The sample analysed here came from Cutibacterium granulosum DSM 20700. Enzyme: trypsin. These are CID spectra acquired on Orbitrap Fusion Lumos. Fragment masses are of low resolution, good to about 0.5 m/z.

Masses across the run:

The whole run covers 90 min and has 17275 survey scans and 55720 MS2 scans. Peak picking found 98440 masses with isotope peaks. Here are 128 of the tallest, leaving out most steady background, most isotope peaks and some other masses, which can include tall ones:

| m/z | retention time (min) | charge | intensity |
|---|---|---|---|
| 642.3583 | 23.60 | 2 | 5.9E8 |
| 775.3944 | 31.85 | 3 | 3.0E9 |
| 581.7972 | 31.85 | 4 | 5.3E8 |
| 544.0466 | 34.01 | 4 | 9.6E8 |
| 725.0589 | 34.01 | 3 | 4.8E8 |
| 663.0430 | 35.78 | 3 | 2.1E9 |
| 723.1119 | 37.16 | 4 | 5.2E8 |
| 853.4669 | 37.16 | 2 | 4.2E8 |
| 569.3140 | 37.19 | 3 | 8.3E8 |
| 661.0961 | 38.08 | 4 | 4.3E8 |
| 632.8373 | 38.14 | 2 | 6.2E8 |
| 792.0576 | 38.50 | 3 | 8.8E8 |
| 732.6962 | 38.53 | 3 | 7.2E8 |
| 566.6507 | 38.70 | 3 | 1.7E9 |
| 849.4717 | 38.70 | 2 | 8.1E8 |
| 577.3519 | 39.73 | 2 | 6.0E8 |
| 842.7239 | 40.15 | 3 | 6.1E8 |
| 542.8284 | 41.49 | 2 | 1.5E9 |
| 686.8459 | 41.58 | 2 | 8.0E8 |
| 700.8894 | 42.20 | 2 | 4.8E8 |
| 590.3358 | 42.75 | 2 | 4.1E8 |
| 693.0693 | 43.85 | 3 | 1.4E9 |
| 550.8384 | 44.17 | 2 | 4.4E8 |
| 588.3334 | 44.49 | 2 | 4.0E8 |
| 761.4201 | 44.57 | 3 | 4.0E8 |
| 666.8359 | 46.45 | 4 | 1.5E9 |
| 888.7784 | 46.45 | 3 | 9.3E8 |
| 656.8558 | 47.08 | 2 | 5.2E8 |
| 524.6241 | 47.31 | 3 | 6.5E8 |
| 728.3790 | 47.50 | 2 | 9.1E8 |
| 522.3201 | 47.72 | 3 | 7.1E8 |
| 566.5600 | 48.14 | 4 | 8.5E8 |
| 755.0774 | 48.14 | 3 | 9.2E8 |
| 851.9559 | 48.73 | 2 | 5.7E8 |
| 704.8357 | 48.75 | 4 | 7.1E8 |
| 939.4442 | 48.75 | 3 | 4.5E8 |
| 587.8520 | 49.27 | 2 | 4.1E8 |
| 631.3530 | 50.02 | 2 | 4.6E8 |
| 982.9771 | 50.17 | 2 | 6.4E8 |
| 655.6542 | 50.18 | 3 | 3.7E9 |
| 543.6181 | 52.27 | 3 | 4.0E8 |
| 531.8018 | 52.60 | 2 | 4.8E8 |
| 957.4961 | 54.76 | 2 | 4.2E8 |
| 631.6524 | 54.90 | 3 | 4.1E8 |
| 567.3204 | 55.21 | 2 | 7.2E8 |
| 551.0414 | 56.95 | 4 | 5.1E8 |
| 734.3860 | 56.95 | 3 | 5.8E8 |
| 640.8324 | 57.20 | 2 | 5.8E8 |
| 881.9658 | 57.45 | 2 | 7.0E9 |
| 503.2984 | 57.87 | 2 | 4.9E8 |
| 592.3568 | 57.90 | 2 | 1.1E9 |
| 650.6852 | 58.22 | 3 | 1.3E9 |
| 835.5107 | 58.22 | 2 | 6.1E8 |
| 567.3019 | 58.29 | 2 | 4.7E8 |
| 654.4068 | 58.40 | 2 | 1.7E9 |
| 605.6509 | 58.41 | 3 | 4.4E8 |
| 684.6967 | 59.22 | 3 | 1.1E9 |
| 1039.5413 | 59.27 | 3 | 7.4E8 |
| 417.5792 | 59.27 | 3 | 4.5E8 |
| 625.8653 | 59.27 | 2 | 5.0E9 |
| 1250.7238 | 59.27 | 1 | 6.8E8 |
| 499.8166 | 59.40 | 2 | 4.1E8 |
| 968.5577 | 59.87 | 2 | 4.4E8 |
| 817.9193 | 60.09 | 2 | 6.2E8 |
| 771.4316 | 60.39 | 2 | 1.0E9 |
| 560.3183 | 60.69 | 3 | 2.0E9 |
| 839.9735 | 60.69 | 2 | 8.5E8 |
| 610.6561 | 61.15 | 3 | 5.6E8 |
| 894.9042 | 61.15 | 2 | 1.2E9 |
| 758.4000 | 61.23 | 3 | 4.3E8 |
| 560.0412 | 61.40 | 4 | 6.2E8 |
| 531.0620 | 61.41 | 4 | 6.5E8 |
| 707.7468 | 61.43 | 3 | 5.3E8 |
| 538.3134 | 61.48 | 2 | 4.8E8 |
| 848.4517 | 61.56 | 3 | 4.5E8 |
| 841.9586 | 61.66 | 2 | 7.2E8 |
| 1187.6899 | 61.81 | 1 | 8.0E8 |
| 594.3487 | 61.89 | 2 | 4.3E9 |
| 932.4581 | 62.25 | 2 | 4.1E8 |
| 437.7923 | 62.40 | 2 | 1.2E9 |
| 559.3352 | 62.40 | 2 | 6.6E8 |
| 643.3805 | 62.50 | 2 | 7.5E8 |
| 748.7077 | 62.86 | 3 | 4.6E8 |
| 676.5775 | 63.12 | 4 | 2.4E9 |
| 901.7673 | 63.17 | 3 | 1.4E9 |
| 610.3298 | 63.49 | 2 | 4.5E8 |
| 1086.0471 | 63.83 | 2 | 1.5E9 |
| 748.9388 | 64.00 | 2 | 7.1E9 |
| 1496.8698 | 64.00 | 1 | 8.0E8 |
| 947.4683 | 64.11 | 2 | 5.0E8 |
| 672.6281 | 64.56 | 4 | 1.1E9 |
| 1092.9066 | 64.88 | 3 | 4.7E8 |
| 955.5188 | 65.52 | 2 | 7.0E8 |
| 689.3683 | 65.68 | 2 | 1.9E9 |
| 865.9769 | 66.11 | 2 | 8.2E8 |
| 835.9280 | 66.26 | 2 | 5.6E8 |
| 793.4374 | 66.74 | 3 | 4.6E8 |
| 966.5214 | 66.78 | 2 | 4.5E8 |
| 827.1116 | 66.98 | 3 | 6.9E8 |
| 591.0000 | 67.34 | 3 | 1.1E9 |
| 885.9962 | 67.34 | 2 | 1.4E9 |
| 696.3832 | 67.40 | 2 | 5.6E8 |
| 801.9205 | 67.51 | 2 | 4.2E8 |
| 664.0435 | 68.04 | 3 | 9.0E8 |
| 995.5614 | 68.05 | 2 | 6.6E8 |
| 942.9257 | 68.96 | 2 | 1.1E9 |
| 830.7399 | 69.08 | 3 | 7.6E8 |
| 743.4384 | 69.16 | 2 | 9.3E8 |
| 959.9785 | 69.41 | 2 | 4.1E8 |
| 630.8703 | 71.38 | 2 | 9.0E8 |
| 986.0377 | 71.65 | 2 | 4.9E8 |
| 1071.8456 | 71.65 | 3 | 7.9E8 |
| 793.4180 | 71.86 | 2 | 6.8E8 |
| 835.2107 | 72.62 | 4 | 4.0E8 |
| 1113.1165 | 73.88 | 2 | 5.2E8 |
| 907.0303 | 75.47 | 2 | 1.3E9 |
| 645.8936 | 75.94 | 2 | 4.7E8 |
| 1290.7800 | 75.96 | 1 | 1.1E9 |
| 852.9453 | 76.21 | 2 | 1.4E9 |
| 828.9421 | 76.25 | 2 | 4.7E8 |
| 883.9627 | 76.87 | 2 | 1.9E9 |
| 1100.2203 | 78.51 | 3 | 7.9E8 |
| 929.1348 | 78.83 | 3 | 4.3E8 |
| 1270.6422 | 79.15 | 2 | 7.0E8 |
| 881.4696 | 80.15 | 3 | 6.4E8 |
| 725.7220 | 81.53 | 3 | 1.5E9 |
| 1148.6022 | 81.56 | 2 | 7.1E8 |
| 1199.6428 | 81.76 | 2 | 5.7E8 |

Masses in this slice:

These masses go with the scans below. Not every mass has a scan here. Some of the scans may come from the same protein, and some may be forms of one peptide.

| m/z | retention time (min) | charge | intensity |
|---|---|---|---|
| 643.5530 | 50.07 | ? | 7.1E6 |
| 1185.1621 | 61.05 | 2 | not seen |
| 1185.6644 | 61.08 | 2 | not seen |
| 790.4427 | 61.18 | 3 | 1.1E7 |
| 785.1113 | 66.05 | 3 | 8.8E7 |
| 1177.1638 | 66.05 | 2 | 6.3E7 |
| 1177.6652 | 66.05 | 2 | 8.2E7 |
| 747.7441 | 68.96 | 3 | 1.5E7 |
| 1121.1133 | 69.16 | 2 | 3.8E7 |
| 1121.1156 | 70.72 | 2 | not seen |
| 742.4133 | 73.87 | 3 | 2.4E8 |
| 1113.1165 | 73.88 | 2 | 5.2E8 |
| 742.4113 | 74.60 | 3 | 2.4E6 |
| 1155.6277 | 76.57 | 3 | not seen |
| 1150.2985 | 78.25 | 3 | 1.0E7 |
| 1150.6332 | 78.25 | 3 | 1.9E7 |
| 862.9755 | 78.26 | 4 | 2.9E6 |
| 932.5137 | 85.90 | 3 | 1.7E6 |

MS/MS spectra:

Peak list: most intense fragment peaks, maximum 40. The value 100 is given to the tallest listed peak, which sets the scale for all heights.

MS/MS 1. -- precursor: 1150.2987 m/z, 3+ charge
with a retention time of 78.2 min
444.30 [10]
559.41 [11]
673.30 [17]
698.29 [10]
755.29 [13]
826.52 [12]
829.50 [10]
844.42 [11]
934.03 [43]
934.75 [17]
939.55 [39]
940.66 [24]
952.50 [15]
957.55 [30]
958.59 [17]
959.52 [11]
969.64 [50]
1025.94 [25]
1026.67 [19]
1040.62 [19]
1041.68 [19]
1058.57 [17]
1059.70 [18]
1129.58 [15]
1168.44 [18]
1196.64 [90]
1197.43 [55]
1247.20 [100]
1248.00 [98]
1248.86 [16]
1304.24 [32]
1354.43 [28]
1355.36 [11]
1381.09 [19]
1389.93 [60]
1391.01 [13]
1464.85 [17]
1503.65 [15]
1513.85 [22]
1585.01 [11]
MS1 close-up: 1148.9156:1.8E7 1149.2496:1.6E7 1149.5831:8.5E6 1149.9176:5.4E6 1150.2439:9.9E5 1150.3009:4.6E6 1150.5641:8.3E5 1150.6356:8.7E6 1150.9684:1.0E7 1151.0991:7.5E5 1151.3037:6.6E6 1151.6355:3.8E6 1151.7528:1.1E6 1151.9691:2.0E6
Putative peptide: AMLQDIATLTGGQVIAPEVGLKLDQVDLDVLGR
Reliability: 90%
Source protein: Chaperonin GroEL (groEL, A0A9X5R4R2)
Fragment annotation: y5 = 559.41; y10 = 1129.58; y19²⁺ = 1025.94; y23²⁺ = 1196.64; b8 = 844.42; b9 = 957.55; b10 = 1058.57; b8-H2O = 826.52; b9-H2O = 939.55; b10-NH3 = 1041.68; y4 or b4 = 444.30; y29²⁺ or b29²⁺ = 1503.65; b9-H2O isotope = 940.66; b9 isotope = 958.59

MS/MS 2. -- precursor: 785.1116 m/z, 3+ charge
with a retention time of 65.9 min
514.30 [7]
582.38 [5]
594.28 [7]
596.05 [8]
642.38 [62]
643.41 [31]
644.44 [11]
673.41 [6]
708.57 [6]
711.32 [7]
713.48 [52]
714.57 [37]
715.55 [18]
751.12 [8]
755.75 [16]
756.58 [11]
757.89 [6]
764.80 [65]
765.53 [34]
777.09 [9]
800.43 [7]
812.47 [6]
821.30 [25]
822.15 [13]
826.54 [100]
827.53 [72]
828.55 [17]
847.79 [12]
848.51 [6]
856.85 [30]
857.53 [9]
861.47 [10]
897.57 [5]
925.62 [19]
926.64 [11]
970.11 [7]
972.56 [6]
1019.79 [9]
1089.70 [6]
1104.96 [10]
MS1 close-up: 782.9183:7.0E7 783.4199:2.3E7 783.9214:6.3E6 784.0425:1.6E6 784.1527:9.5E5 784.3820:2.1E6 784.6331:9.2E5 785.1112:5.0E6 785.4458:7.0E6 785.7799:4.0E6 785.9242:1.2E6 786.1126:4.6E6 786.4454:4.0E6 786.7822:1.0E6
Putative peptide: KAMLQDIATLTGGQVIAPEVGLK
Reliability: 90%
Source protein: Chaperonin GroEL (groEL, A0A9X5R4R2)
Fragment annotation: y6 = 642.38; y7 = 713.48; y8 = 826.54; y9 = 925.62; b7 = 800.43; b9 = 972.56; b15²⁺ = 764.80; b16²⁺ = 821.30; b17²⁺ = 856.85; b17-H2O²⁺ = 847.79; y6 isotope = 643.41; y9 isotope = 926.64

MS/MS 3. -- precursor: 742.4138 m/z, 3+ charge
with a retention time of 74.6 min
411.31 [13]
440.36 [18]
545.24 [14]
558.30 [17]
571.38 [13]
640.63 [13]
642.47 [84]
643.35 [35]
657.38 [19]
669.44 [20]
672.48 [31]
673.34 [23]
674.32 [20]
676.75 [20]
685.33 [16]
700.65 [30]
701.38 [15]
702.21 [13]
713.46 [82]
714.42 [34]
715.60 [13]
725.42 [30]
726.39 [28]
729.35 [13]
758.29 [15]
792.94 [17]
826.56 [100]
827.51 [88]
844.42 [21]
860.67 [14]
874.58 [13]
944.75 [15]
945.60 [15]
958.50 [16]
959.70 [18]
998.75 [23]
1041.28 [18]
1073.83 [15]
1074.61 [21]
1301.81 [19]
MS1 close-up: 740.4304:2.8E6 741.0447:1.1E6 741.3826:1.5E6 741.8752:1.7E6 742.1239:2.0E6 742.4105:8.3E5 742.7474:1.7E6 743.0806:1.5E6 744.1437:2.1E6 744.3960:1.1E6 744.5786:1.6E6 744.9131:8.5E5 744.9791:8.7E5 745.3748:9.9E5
Compared with scan 2, this peptide measures about 128.09 Da lighter. Shared peaks include that scan's y6, y7 and y8. Moved by the same mass, divided by the ion's charge: scan 2's b7 to 672.48 (b6 here), b9 to 844.42 (b8 here), b15²⁺ to 700.65 (b14²⁺ here).
Putative peptide: AMLQDIATLTGGQVIAPEVGLK
Reliability: 90%
Source protein: Chaperonin GroEL (groEL, A0A9X5R4R2)
Fragment annotation: y5 = 545.24; y6 = 642.47; y7 = 713.46; y8 = 826.56; b6 = 672.48; b8 = 844.42; b11²⁺ = 558.30; b14²⁺ = 700.65; b7-H2O = 725.42; y6 isotope = 643.35; y7 isotope = 714.42

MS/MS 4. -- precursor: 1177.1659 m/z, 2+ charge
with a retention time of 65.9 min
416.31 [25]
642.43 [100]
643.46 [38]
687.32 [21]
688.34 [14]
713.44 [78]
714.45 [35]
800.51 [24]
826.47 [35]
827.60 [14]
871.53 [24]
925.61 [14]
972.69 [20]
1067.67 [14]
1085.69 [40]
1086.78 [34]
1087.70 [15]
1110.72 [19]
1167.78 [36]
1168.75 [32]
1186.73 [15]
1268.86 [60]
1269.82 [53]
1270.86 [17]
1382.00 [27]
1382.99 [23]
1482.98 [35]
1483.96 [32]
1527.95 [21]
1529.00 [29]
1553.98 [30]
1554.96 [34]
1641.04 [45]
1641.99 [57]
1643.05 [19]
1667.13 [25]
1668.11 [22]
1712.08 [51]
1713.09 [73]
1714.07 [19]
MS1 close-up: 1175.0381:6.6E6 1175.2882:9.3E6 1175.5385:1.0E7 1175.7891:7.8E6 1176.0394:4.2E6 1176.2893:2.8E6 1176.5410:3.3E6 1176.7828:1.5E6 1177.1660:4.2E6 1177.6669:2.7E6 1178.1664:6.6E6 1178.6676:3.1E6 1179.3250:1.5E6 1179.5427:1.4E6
Same neutral mass as scan 2, in a different charge state and at about the same time. Shared peaks include scan 2's b7, b9, y6, y7, y8 and y9.
Putative peptide: KAMLQDIATLTGGQVIAPEVGLK
Reliability: 99%
Source protein: Chaperonin GroEL (groEL, A0A9X5R4R2)
Fragment annotation: y6 = 642.43; y7 = 713.44; y8 = 826.47; y9 = 925.61; y11 = 1110.72; y12 = 1167.78; y13 = 1268.86; y14 = 1382.00; y15 = 1482.98; y16 = 1553.98; y17 = 1667.13; b6 = 687.32; b7 = 800.51; b8 = 871.53; b9 = 972.69; b10 = 1085.69; b11 = 1186.73; b15 = 1527.95; b16 = 1641.04; b17 = 1712.08; b10-H2O = 1067.67; y4 or a4 = 416.31; y6 isotope = 643.46; y7 isotope = 714.45; y8 isotope = 827.60; b10 isotope = 1086.78; y13 isotope = 1269.82; y14 isotope = 1382.99; y15 isotope = 1483.96; y16 isotope = 1554.96; b16 isotope = 1641.99; y17 isotope = 1668.11

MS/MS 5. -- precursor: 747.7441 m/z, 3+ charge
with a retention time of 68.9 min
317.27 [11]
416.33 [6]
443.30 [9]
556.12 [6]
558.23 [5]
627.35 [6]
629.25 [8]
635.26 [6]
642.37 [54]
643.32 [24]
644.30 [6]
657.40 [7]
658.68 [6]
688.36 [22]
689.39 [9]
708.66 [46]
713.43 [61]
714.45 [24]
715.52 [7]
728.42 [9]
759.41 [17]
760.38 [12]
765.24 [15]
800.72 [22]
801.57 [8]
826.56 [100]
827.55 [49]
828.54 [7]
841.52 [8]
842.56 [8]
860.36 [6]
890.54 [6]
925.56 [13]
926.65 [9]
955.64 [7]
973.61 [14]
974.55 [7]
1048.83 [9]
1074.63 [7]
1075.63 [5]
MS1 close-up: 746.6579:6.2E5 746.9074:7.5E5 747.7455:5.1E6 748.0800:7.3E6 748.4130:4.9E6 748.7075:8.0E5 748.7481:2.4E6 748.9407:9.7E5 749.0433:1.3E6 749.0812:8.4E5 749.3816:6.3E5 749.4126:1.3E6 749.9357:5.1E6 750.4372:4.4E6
Relative to scan 3, the neutral mass is about 15.99 Da heavier. Recurring here: scan 3's y6, y7 and y8. Moved by the same mass, divided by the ion's charge: that scan's b6 to 688.36, b8 to 860.36, b14²⁺ to 708.66.
Putative peptide: AM(+15.99)LQDIATLTGGQVIAPEVGLK
Reliability: 99%
Source protein: Chaperonin GroEL (groEL, A0A9X5R4R2)
Fragment annotation: y3 = 317.27; y4 = 416.33; y6 = 642.37; y7 = 713.43; y8 = 826.56; y9 = 925.56; y11²⁺ = 556.12; b6 = 688.36; b7 = 759.41; b8 = 860.36; b9 = 973.61; b10 = 1074.63; b14²⁺ = 708.66; b15²⁺ = 765.24; b16²⁺ = 800.72; b4-NH3 = 443.30; b5-NH3 = 558.23; y6 isotope = 643.32; b6 isotope = 689.39; y7 isotope = 714.45; y8 isotope = 827.55; y9 isotope = 926.65; b9 isotope = 974.55; b10 isotope = 1075.63

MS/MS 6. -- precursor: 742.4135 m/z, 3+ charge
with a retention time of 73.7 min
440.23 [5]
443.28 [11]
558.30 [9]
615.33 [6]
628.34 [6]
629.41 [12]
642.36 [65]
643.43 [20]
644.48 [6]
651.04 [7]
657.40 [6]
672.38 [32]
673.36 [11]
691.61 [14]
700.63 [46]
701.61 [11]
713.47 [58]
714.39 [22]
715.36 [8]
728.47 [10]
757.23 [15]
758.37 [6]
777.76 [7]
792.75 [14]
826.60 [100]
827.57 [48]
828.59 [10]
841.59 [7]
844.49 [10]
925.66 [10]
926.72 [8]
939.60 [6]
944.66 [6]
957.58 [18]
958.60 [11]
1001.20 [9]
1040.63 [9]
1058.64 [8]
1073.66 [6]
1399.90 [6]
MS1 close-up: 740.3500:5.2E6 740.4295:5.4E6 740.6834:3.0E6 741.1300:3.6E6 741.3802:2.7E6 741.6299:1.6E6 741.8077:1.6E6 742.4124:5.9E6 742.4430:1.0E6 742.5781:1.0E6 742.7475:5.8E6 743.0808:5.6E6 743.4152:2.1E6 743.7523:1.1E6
The same precursor as scan 3. Shared peaks include scan 3's b6, b8, b11²⁺, b14²⁺, y6, y7 and y8.
Putative peptide: AMLQDIATLTGGQVIAPEVGLK
Reliability: 90%
Source protein: Chaperonin GroEL (groEL, A0A9X5R4R2)
Fragment annotation: y6 = 642.36; y7 = 713.47; y8 = 826.60; y9 = 925.66; y16²⁺ = 777.76; b6 = 672.38; b8 = 844.49; b9 = 957.58; b10 = 1058.64; b11²⁺ = 558.30; b13²⁺ = 651.04; b14 = 1399.90; b14²⁺ = 700.63; b15²⁺ = 757.23; b16²⁺ = 792.75; b9-H2O = 939.60; y14²⁺ or b14-H2O²⁺ = 691.61; y6 isotope = 643.43; b6 isotope = 673.36; y7 isotope = 714.39; y8 isotope = 827.57; b9 isotope = 958.60

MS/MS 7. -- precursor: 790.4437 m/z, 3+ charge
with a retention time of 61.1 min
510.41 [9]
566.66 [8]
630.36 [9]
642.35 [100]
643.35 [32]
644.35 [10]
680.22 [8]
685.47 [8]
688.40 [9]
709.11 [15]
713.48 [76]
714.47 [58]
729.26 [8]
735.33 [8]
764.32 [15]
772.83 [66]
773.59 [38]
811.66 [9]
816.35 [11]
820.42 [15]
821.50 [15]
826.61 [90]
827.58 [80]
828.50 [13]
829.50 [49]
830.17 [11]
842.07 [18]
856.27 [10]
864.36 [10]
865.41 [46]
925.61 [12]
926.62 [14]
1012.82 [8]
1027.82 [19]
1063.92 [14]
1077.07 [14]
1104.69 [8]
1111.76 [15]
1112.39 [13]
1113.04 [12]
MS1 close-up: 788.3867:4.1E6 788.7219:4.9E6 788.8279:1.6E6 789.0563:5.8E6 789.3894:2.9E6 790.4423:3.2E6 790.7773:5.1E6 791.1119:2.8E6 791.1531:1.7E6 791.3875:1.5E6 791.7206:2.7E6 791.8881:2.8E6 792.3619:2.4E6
Against scan 4, this peptide measures about 15.99 Da heavier. Shared peaks include scan 4's y6, y7, y8 and y9. Shifted by that mass: that scan's b7 to 816.35.
Putative peptide: KAM(+15.99)LQDIATLTGGQVIAPEVGLK
Reliability: 90%
Source protein: Chaperonin GroEL (groEL, A0A9X5R4R2)
Fragment annotation: y6 = 642.35; y7 = 713.48; y8 = 826.61; y9 = 925.61; b7 = 816.35; b12²⁺ = 630.36; b15²⁺ = 772.83; b17²⁺ = 864.36; b6-H2O = 685.47; b22²⁺ or y22-H2O²⁺ = 1112.39; y6 isotope = 643.35

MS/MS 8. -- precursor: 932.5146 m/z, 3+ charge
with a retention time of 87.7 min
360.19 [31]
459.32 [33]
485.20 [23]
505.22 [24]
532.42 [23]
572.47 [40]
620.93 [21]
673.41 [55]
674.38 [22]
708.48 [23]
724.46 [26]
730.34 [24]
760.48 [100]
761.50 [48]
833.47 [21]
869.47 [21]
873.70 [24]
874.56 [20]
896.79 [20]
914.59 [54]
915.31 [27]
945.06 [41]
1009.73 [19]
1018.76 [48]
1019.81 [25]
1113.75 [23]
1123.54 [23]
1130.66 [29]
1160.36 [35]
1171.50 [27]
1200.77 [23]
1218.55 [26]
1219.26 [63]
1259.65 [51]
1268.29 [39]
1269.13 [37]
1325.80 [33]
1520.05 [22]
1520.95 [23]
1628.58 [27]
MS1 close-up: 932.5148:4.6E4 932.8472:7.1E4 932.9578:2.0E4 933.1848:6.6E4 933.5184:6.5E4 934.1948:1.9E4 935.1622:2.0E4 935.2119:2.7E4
Putative peptide: VIAAHGTLFIVAEDVEGEALSTLVVNK
Reliability: 90%
Source protein: Chaperonin GroEL (groEL, A0A9X5R4R2)
Fragment annotation: y3 = 360.19; y4 = 459.32; y5 = 572.47; y6 = 673.41; y7 = 760.48; y8 = 873.70; y11 = 1130.66; y12 = 1259.65; b16²⁺ = 833.47; b20²⁺ = 1018.76; b24²⁺ = 1218.55; b25²⁺ = 1268.29; y11-NH3 = 1113.75; b20-H2O²⁺ = 1009.73; b23-H2O²⁺ = 1160.36; y6 isotope = 674.38; y7 isotope = 761.50

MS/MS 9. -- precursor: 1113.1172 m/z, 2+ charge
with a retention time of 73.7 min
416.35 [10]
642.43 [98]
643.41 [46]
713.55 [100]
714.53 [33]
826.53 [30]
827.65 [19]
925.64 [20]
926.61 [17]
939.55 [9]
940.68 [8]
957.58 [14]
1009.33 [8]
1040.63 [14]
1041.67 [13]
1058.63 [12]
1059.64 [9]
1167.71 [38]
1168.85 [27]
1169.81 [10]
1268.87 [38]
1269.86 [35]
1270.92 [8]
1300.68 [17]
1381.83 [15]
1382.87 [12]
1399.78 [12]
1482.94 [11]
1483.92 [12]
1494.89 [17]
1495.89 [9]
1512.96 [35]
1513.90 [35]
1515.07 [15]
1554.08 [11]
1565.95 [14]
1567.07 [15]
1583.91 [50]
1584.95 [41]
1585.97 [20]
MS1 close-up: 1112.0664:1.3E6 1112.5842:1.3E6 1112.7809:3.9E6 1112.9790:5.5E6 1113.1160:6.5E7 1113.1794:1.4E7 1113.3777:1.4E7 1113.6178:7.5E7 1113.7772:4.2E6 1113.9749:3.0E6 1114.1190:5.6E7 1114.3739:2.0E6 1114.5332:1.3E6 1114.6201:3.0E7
The same neutral mass as scan 3, at another charge. Recurring here: that scan's y6, y7 and y8.
Putative peptide: AMLQDIATLTGGQVIAPEVGLK
Reliability: 90%
Source protein: Chaperonin GroEL (groEL, A0A9X5R4R2)
Fragment annotation: y4 = 416.35; y6 = 642.43; y7 = 713.55; y8 = 826.53; y9 = 925.64; y12 = 1167.71; y13 = 1268.87; y14 = 1381.83; y15 = 1482.94; y16 = 1554.08; b9 = 957.58; b10 = 1058.63; b13 = 1300.68; b14 = 1399.78; b15 = 1512.96; b16 = 1583.91; b9-H2O = 939.55; b10-H2O = 1040.63; b15-H2O = 1494.89; b16-H2O = 1565.95; y6 isotope = 643.41; y7 isotope = 714.53; y8 isotope = 827.65; b10 isotope = 1059.64; y12 isotope = 1168.85; y13 isotope = 1269.86; y14 isotope = 1382.87; y15 isotope = 1483.92; b15 isotope = 1513.90; b16-H2O isotope = 1567.07; b16 isotope = 1584.95

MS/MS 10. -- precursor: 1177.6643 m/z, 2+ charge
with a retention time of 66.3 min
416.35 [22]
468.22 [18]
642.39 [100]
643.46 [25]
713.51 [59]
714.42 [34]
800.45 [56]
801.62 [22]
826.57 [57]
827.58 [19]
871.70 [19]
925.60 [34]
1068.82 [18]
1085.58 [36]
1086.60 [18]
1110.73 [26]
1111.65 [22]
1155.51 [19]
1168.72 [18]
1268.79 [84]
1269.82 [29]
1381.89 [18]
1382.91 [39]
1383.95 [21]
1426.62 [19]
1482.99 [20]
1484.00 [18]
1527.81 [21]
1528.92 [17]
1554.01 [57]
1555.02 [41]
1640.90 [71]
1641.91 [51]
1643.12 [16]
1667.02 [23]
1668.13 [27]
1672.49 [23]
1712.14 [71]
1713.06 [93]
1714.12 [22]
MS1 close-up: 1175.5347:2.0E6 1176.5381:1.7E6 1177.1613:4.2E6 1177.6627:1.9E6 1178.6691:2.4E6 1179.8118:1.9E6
Putative peptide: KAMLQDIATLTGGQVIAPEVGLK via the M+1 peak
Reliability: 98%
Source protein: Chaperonin GroEL (groEL, A0A9X5R4R2)
Fragment annotation: y4 = 416.35; y6 = 642.39; y7 = 713.51; y8 = 826.57; y9 = 925.60; y11 = 1110.73; y13 = 1268.79; y14 = 1381.89; y15 = 1482.99; y16 = 1554.01; y17 = 1667.02; b7 = 800.45; b8 = 871.70; b10 = 1085.58; b15 = 1527.81; b16 = 1640.90; b17 = 1712.14; y21-H2O²⁺ or b10-NH3 = 1068.82; y6 isotope = 643.46; y7 isotope = 714.42; b7 isotope = 801.62; y8 isotope = 827.58; b10 isotope = 1086.60; y11 isotope = 1111.65; y13 isotope = 1269.82; y15 isotope = 1484.00; b15 isotope = 1528.92; y16 isotope = 1555.02; b16 isotope = 1641.91; y17 isotope = 1668.13; b17 isotope = 1713.06

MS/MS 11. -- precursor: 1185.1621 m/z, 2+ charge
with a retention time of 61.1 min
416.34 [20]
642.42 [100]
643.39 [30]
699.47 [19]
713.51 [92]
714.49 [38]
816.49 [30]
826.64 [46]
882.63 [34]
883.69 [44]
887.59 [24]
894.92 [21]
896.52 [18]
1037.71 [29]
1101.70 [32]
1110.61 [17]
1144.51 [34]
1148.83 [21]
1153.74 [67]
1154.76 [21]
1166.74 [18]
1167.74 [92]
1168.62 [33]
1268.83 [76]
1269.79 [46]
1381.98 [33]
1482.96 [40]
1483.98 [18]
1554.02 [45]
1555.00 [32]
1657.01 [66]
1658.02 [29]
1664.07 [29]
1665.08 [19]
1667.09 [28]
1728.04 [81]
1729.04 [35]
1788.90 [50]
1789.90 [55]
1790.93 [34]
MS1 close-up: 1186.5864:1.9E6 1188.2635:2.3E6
The same neutral mass as scan 7, at another charge and at about the same time. Recurring here: scan 7's b7, y6, y7 and y8.
Putative peptide: KAM(+15.99)LQDIATLTGGQVIAPEVGLK
Reliability: 99%
Source protein: Chaperonin GroEL (groEL, A0A9X5R4R2)
Fragment annotation: y4 = 416.34; y6 = 642.42; y7 = 713.51; y8 = 826.64; y11 = 1110.61; y12 = 1167.74; y13 = 1268.83; y14 = 1381.98; y15 = 1482.96; y16 = 1554.02; y17 = 1667.09; b7 = 816.49; b8 = 887.59; b10 = 1101.70; b16 = 1657.01; b17 = 1728.04; y6 isotope = 643.39; y7 isotope = 714.49; y12 isotope = 1168.62; y13 isotope = 1269.79; y15 isotope = 1483.98; y16 isotope = 1555.00; b16 isotope = 1658.02; b17 isotope = 1729.04

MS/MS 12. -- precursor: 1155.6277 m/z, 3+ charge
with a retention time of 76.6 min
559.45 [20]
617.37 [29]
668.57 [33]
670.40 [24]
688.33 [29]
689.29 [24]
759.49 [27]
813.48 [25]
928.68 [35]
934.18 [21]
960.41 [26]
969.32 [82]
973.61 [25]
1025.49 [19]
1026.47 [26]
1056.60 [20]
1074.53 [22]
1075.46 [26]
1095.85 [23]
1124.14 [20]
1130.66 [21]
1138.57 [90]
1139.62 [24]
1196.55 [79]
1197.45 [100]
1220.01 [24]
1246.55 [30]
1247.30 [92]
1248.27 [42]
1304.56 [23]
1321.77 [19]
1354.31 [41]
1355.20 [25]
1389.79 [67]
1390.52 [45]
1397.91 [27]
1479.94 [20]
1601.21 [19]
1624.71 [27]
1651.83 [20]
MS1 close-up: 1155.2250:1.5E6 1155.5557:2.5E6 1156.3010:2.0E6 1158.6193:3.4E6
Relative to scan 1, the neutral mass is about 15.99 Da heavier. Recurring here: scan 1's y5, y19²⁺ and y23²⁺. Shifted by that mass: that scan's b9 to 973.61, b10 to 1074.53.
Putative peptide: AM(+15.99)LQDIATLTGGQVIAPEVGLKLDQVDLDVLGR
Reliability: 90%
Source protein: Chaperonin GroEL (groEL, A0A9X5R4R2)
Fragment annotation: y5 = 559.45; y18²⁺ = 969.32; y19²⁺ = 1025.49; y20²⁺ = 1075.46; y23²⁺ = 1196.55; b6 = 688.33; b7 = 759.49; b9 = 973.61; b10 = 1074.53; b6-H2O = 670.40; b10-H2O = 1056.60

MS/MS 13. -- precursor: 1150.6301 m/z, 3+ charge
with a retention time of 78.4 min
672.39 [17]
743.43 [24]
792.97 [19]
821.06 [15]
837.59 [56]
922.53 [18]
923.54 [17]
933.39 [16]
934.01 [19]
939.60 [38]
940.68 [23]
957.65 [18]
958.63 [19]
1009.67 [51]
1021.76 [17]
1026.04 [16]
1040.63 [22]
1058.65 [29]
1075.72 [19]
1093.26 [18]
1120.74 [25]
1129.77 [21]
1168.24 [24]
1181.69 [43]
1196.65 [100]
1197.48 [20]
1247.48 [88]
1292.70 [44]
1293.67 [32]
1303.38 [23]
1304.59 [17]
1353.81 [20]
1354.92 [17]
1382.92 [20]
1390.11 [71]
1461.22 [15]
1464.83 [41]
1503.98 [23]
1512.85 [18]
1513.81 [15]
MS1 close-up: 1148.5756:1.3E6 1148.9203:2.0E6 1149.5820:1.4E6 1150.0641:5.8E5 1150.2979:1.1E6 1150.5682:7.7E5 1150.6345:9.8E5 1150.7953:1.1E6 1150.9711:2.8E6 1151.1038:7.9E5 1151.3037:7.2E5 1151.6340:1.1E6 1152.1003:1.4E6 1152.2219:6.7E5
Relative to scan 1, this peptide measures about 0.99 Da heavier. Shared peaks include scan 1's b9, b10, y19²⁺ and y23²⁺.
Putative peptide: AMLQDIATLTGGQVIAPEVGLKLDQ(+0.98)VDLDVLGR
Reliability: 70%
Source protein: Chaperonin GroEL (groEL, A0A9X5R4R2), if the peptide is right
Fragment annotation: y15²⁺ = 821.06; y17²⁺ = 934.01; y19²⁺ = 1026.04; y20²⁺ = 1075.72; y22²⁺ = 1168.24; y23²⁺ = 1196.65; y24²⁺ = 1247.48; b7 = 743.43; b9 = 957.65; b10 = 1058.65; b15 = 1512.85; y12-H2O = 1353.81; b9-H2O = 939.60; y6 or b6 = 672.39; y27²⁺ or b27²⁺ = 1390.11; y29²⁺ or b29²⁺ = 1503.98; b9-H2O isotope = 940.68; y12-H2O isotope = 1354.92; b15 isotope = 1513.81

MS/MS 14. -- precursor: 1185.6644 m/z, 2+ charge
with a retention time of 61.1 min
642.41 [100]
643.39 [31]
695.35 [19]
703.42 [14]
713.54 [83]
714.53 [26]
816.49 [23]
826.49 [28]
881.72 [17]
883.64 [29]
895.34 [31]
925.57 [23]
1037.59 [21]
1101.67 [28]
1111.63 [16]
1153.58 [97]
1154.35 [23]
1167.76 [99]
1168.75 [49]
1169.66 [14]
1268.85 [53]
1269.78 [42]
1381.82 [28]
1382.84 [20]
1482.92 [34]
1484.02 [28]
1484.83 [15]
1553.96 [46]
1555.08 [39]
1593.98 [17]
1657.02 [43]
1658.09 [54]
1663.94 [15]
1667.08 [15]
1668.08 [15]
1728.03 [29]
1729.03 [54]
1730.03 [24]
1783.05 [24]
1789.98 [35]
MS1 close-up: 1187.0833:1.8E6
Putative peptide: KAM(+15.99)LQDIATLTGGQVIAPEVGLK via the M+1 peak
Reliability: 90%
Competing matches: KAM(+15.99)LQDIATLTGGQ(+0.98)VIAPEVGLK - 10%
Either deamidation, or the instrument picked a heavier isotope.
Source protein: Chaperonin GroEL (groEL, A0A9X5R4R2)
Fragment annotation (first sequence): y6 = 642.41; y7 = 713.54; y8 = 826.49; y9 = 925.57; y12 = 1167.76; y13 = 1268.85; y14 = 1381.82; y15 = 1482.92; y16 = 1553.96; y17 = 1667.08; b6 = 703.42; b7 = 816.49; b10 = 1101.67; b16 = 1657.02; b17 = 1728.03; y6 isotope = 643.39; y7 isotope = 714.53; y12 isotope = 1168.75; y13 isotope = 1269.78; y14 isotope = 1382.84; y15 isotope = 1484.02; y16 isotope = 1555.08; b16 isotope = 1658.09; y17 isotope = 1668.08

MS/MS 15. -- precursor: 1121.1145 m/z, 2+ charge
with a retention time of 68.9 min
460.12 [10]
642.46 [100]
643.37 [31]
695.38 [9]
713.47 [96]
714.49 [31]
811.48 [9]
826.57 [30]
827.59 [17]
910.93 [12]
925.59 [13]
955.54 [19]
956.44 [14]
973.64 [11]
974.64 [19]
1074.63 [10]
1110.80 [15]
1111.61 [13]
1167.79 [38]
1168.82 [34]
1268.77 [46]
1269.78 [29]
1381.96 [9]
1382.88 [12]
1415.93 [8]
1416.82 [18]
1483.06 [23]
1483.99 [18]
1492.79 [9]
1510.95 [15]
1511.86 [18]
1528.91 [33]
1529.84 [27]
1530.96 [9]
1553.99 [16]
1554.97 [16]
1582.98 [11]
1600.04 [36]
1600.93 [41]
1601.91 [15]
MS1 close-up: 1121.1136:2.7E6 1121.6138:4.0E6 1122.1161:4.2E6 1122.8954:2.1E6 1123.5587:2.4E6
The same neutral mass as scan 5, in a different charge state and at about the same time. Recurring here: that scan's b9, b10, y6, y7, y8 and y9.
Putative peptide: AM(+15.99)LQDIATLTGGQVIAPEVGLK
Reliability: 99%
Source protein: Chaperonin GroEL (groEL, A0A9X5R4R2)
Fragment annotation: y6 = 642.46; y7 = 713.47; y8 = 826.57; y9 = 925.59; y11 = 1110.80; y12 = 1167.79; y13 = 1268.77; y14 = 1381.96; y15 = 1483.06; y16 = 1553.99; b9 = 973.64; b10 = 1074.63; b14 = 1415.93; b15 = 1528.91; b16 = 1600.04; b15-H2O = 1510.95; b15-NH3 = 1511.86; b16-NH3 = 1582.98; b9-H2O or y19²⁺ = 955.54; y6 isotope = 643.37; y7 isotope = 714.49; y8 isotope = 827.59; y11 isotope = 1111.61; y12 isotope = 1168.82; y13 isotope = 1269.78; y15 isotope = 1483.99; b15 isotope = 1529.84; y16 isotope = 1554.97; b16 isotope = 1600.93

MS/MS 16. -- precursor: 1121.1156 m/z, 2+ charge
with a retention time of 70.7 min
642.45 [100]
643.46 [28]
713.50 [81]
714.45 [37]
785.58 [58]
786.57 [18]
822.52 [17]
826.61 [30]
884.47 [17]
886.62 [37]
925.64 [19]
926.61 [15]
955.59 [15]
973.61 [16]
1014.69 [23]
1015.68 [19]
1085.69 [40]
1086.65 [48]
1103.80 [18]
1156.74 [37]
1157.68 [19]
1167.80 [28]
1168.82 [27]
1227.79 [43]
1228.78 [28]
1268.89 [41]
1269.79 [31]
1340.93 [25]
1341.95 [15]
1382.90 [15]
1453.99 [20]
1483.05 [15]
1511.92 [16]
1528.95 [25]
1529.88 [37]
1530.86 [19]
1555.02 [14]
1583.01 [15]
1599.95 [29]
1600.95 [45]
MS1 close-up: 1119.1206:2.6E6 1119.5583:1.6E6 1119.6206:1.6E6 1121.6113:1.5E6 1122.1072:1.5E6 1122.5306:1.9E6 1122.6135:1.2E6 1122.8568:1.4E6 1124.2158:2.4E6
Same precursor as scan 15, but 2 min later. Shared peaks include that scan's b16, y6, y7, y8, y9, y12, y13 and y15.
Putative peptide: AM(+15.99)LQDIATLTGGQVIAPEVGLK
Reliability: 90%
Source protein: Chaperonin GroEL (groEL, A0A9X5R4R2)
Fragment annotation: y6 = 642.45; y7 = 713.50; y8 = 826.61; y9 = 925.64; y12 = 1167.80; y13 = 1268.89; y15 = 1483.05; y21²⁺ = 1085.69; b9 = 973.61; b15 = 1528.95; b16 = 1599.95; b9-H2O = 955.59; b15-NH3 = 1511.92; y6 isotope = 643.46; y7 isotope = 714.45; y13 isotope = 1269.79

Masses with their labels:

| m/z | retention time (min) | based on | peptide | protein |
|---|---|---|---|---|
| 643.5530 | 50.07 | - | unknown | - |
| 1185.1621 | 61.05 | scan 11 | KAM(+15.99)LQDIATLTGGQVIAPEVGLK | groEL |
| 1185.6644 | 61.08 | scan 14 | KAM(+15.99)LQDIATLTGGQVIAPEVGLK via the M+1 peak | groEL |
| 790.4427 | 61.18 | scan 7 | KAM(+15.99)LQDIATLTGGQVIAPEVGLK | groEL |
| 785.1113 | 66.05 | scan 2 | KAMLQDIATLTGGQVIAPEVGLK | groEL |
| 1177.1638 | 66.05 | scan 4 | KAMLQDIATLTGGQVIAPEVGLK | groEL |
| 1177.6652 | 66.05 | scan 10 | KAMLQDIATLTGGQVIAPEVGLK via the M+1 peak | groEL |
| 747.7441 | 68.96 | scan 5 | AM(+15.99)LQDIATLTGGQVIAPEVGLK | groEL |
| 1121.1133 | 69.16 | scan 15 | AM(+15.99)LQDIATLTGGQVIAPEVGLK | groEL |
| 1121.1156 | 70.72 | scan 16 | AM(+15.99)LQDIATLTGGQVIAPEVGLK | groEL |
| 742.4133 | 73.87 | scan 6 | AMLQDIATLTGGQVIAPEVGLK | groEL |
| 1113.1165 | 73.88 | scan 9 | AMLQDIATLTGGQVIAPEVGLK | groEL |
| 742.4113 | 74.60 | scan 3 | AMLQDIATLTGGQVIAPEVGLK | groEL |
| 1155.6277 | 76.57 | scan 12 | AM(+15.99)LQDIATLTGGQVIAPEVGLKLDQVDLDVLGR | groEL |
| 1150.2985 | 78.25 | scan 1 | AMLQDIATLTGGQVIAPEVGLKLDQVDLDVLGR | groEL |
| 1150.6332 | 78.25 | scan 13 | AMLQDIATLTGGQVIAPEVGLKLDQ(+0.98)VDLDVLGR (uncertain) | groEL, if the peptide is right |
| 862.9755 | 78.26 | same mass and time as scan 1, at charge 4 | AMLQDIATLTGGQVIAPEVGLKLDQVDLDVLGR | groEL |
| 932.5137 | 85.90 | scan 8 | VIAAHGTLFIVAEDVEGEALSTLVVNK | groEL |

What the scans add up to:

- Scans 1, 2, 3, 4, 5, 6, 7, 8, 9, 10, 11, 12, 14, 15 and 16: 4 peptides of Chaperonin GroEL (groEL, A0A9X5R4R2). These scans cover residues 239-265 and 285-318 of its 531 residues. Scan 13 may belong here too.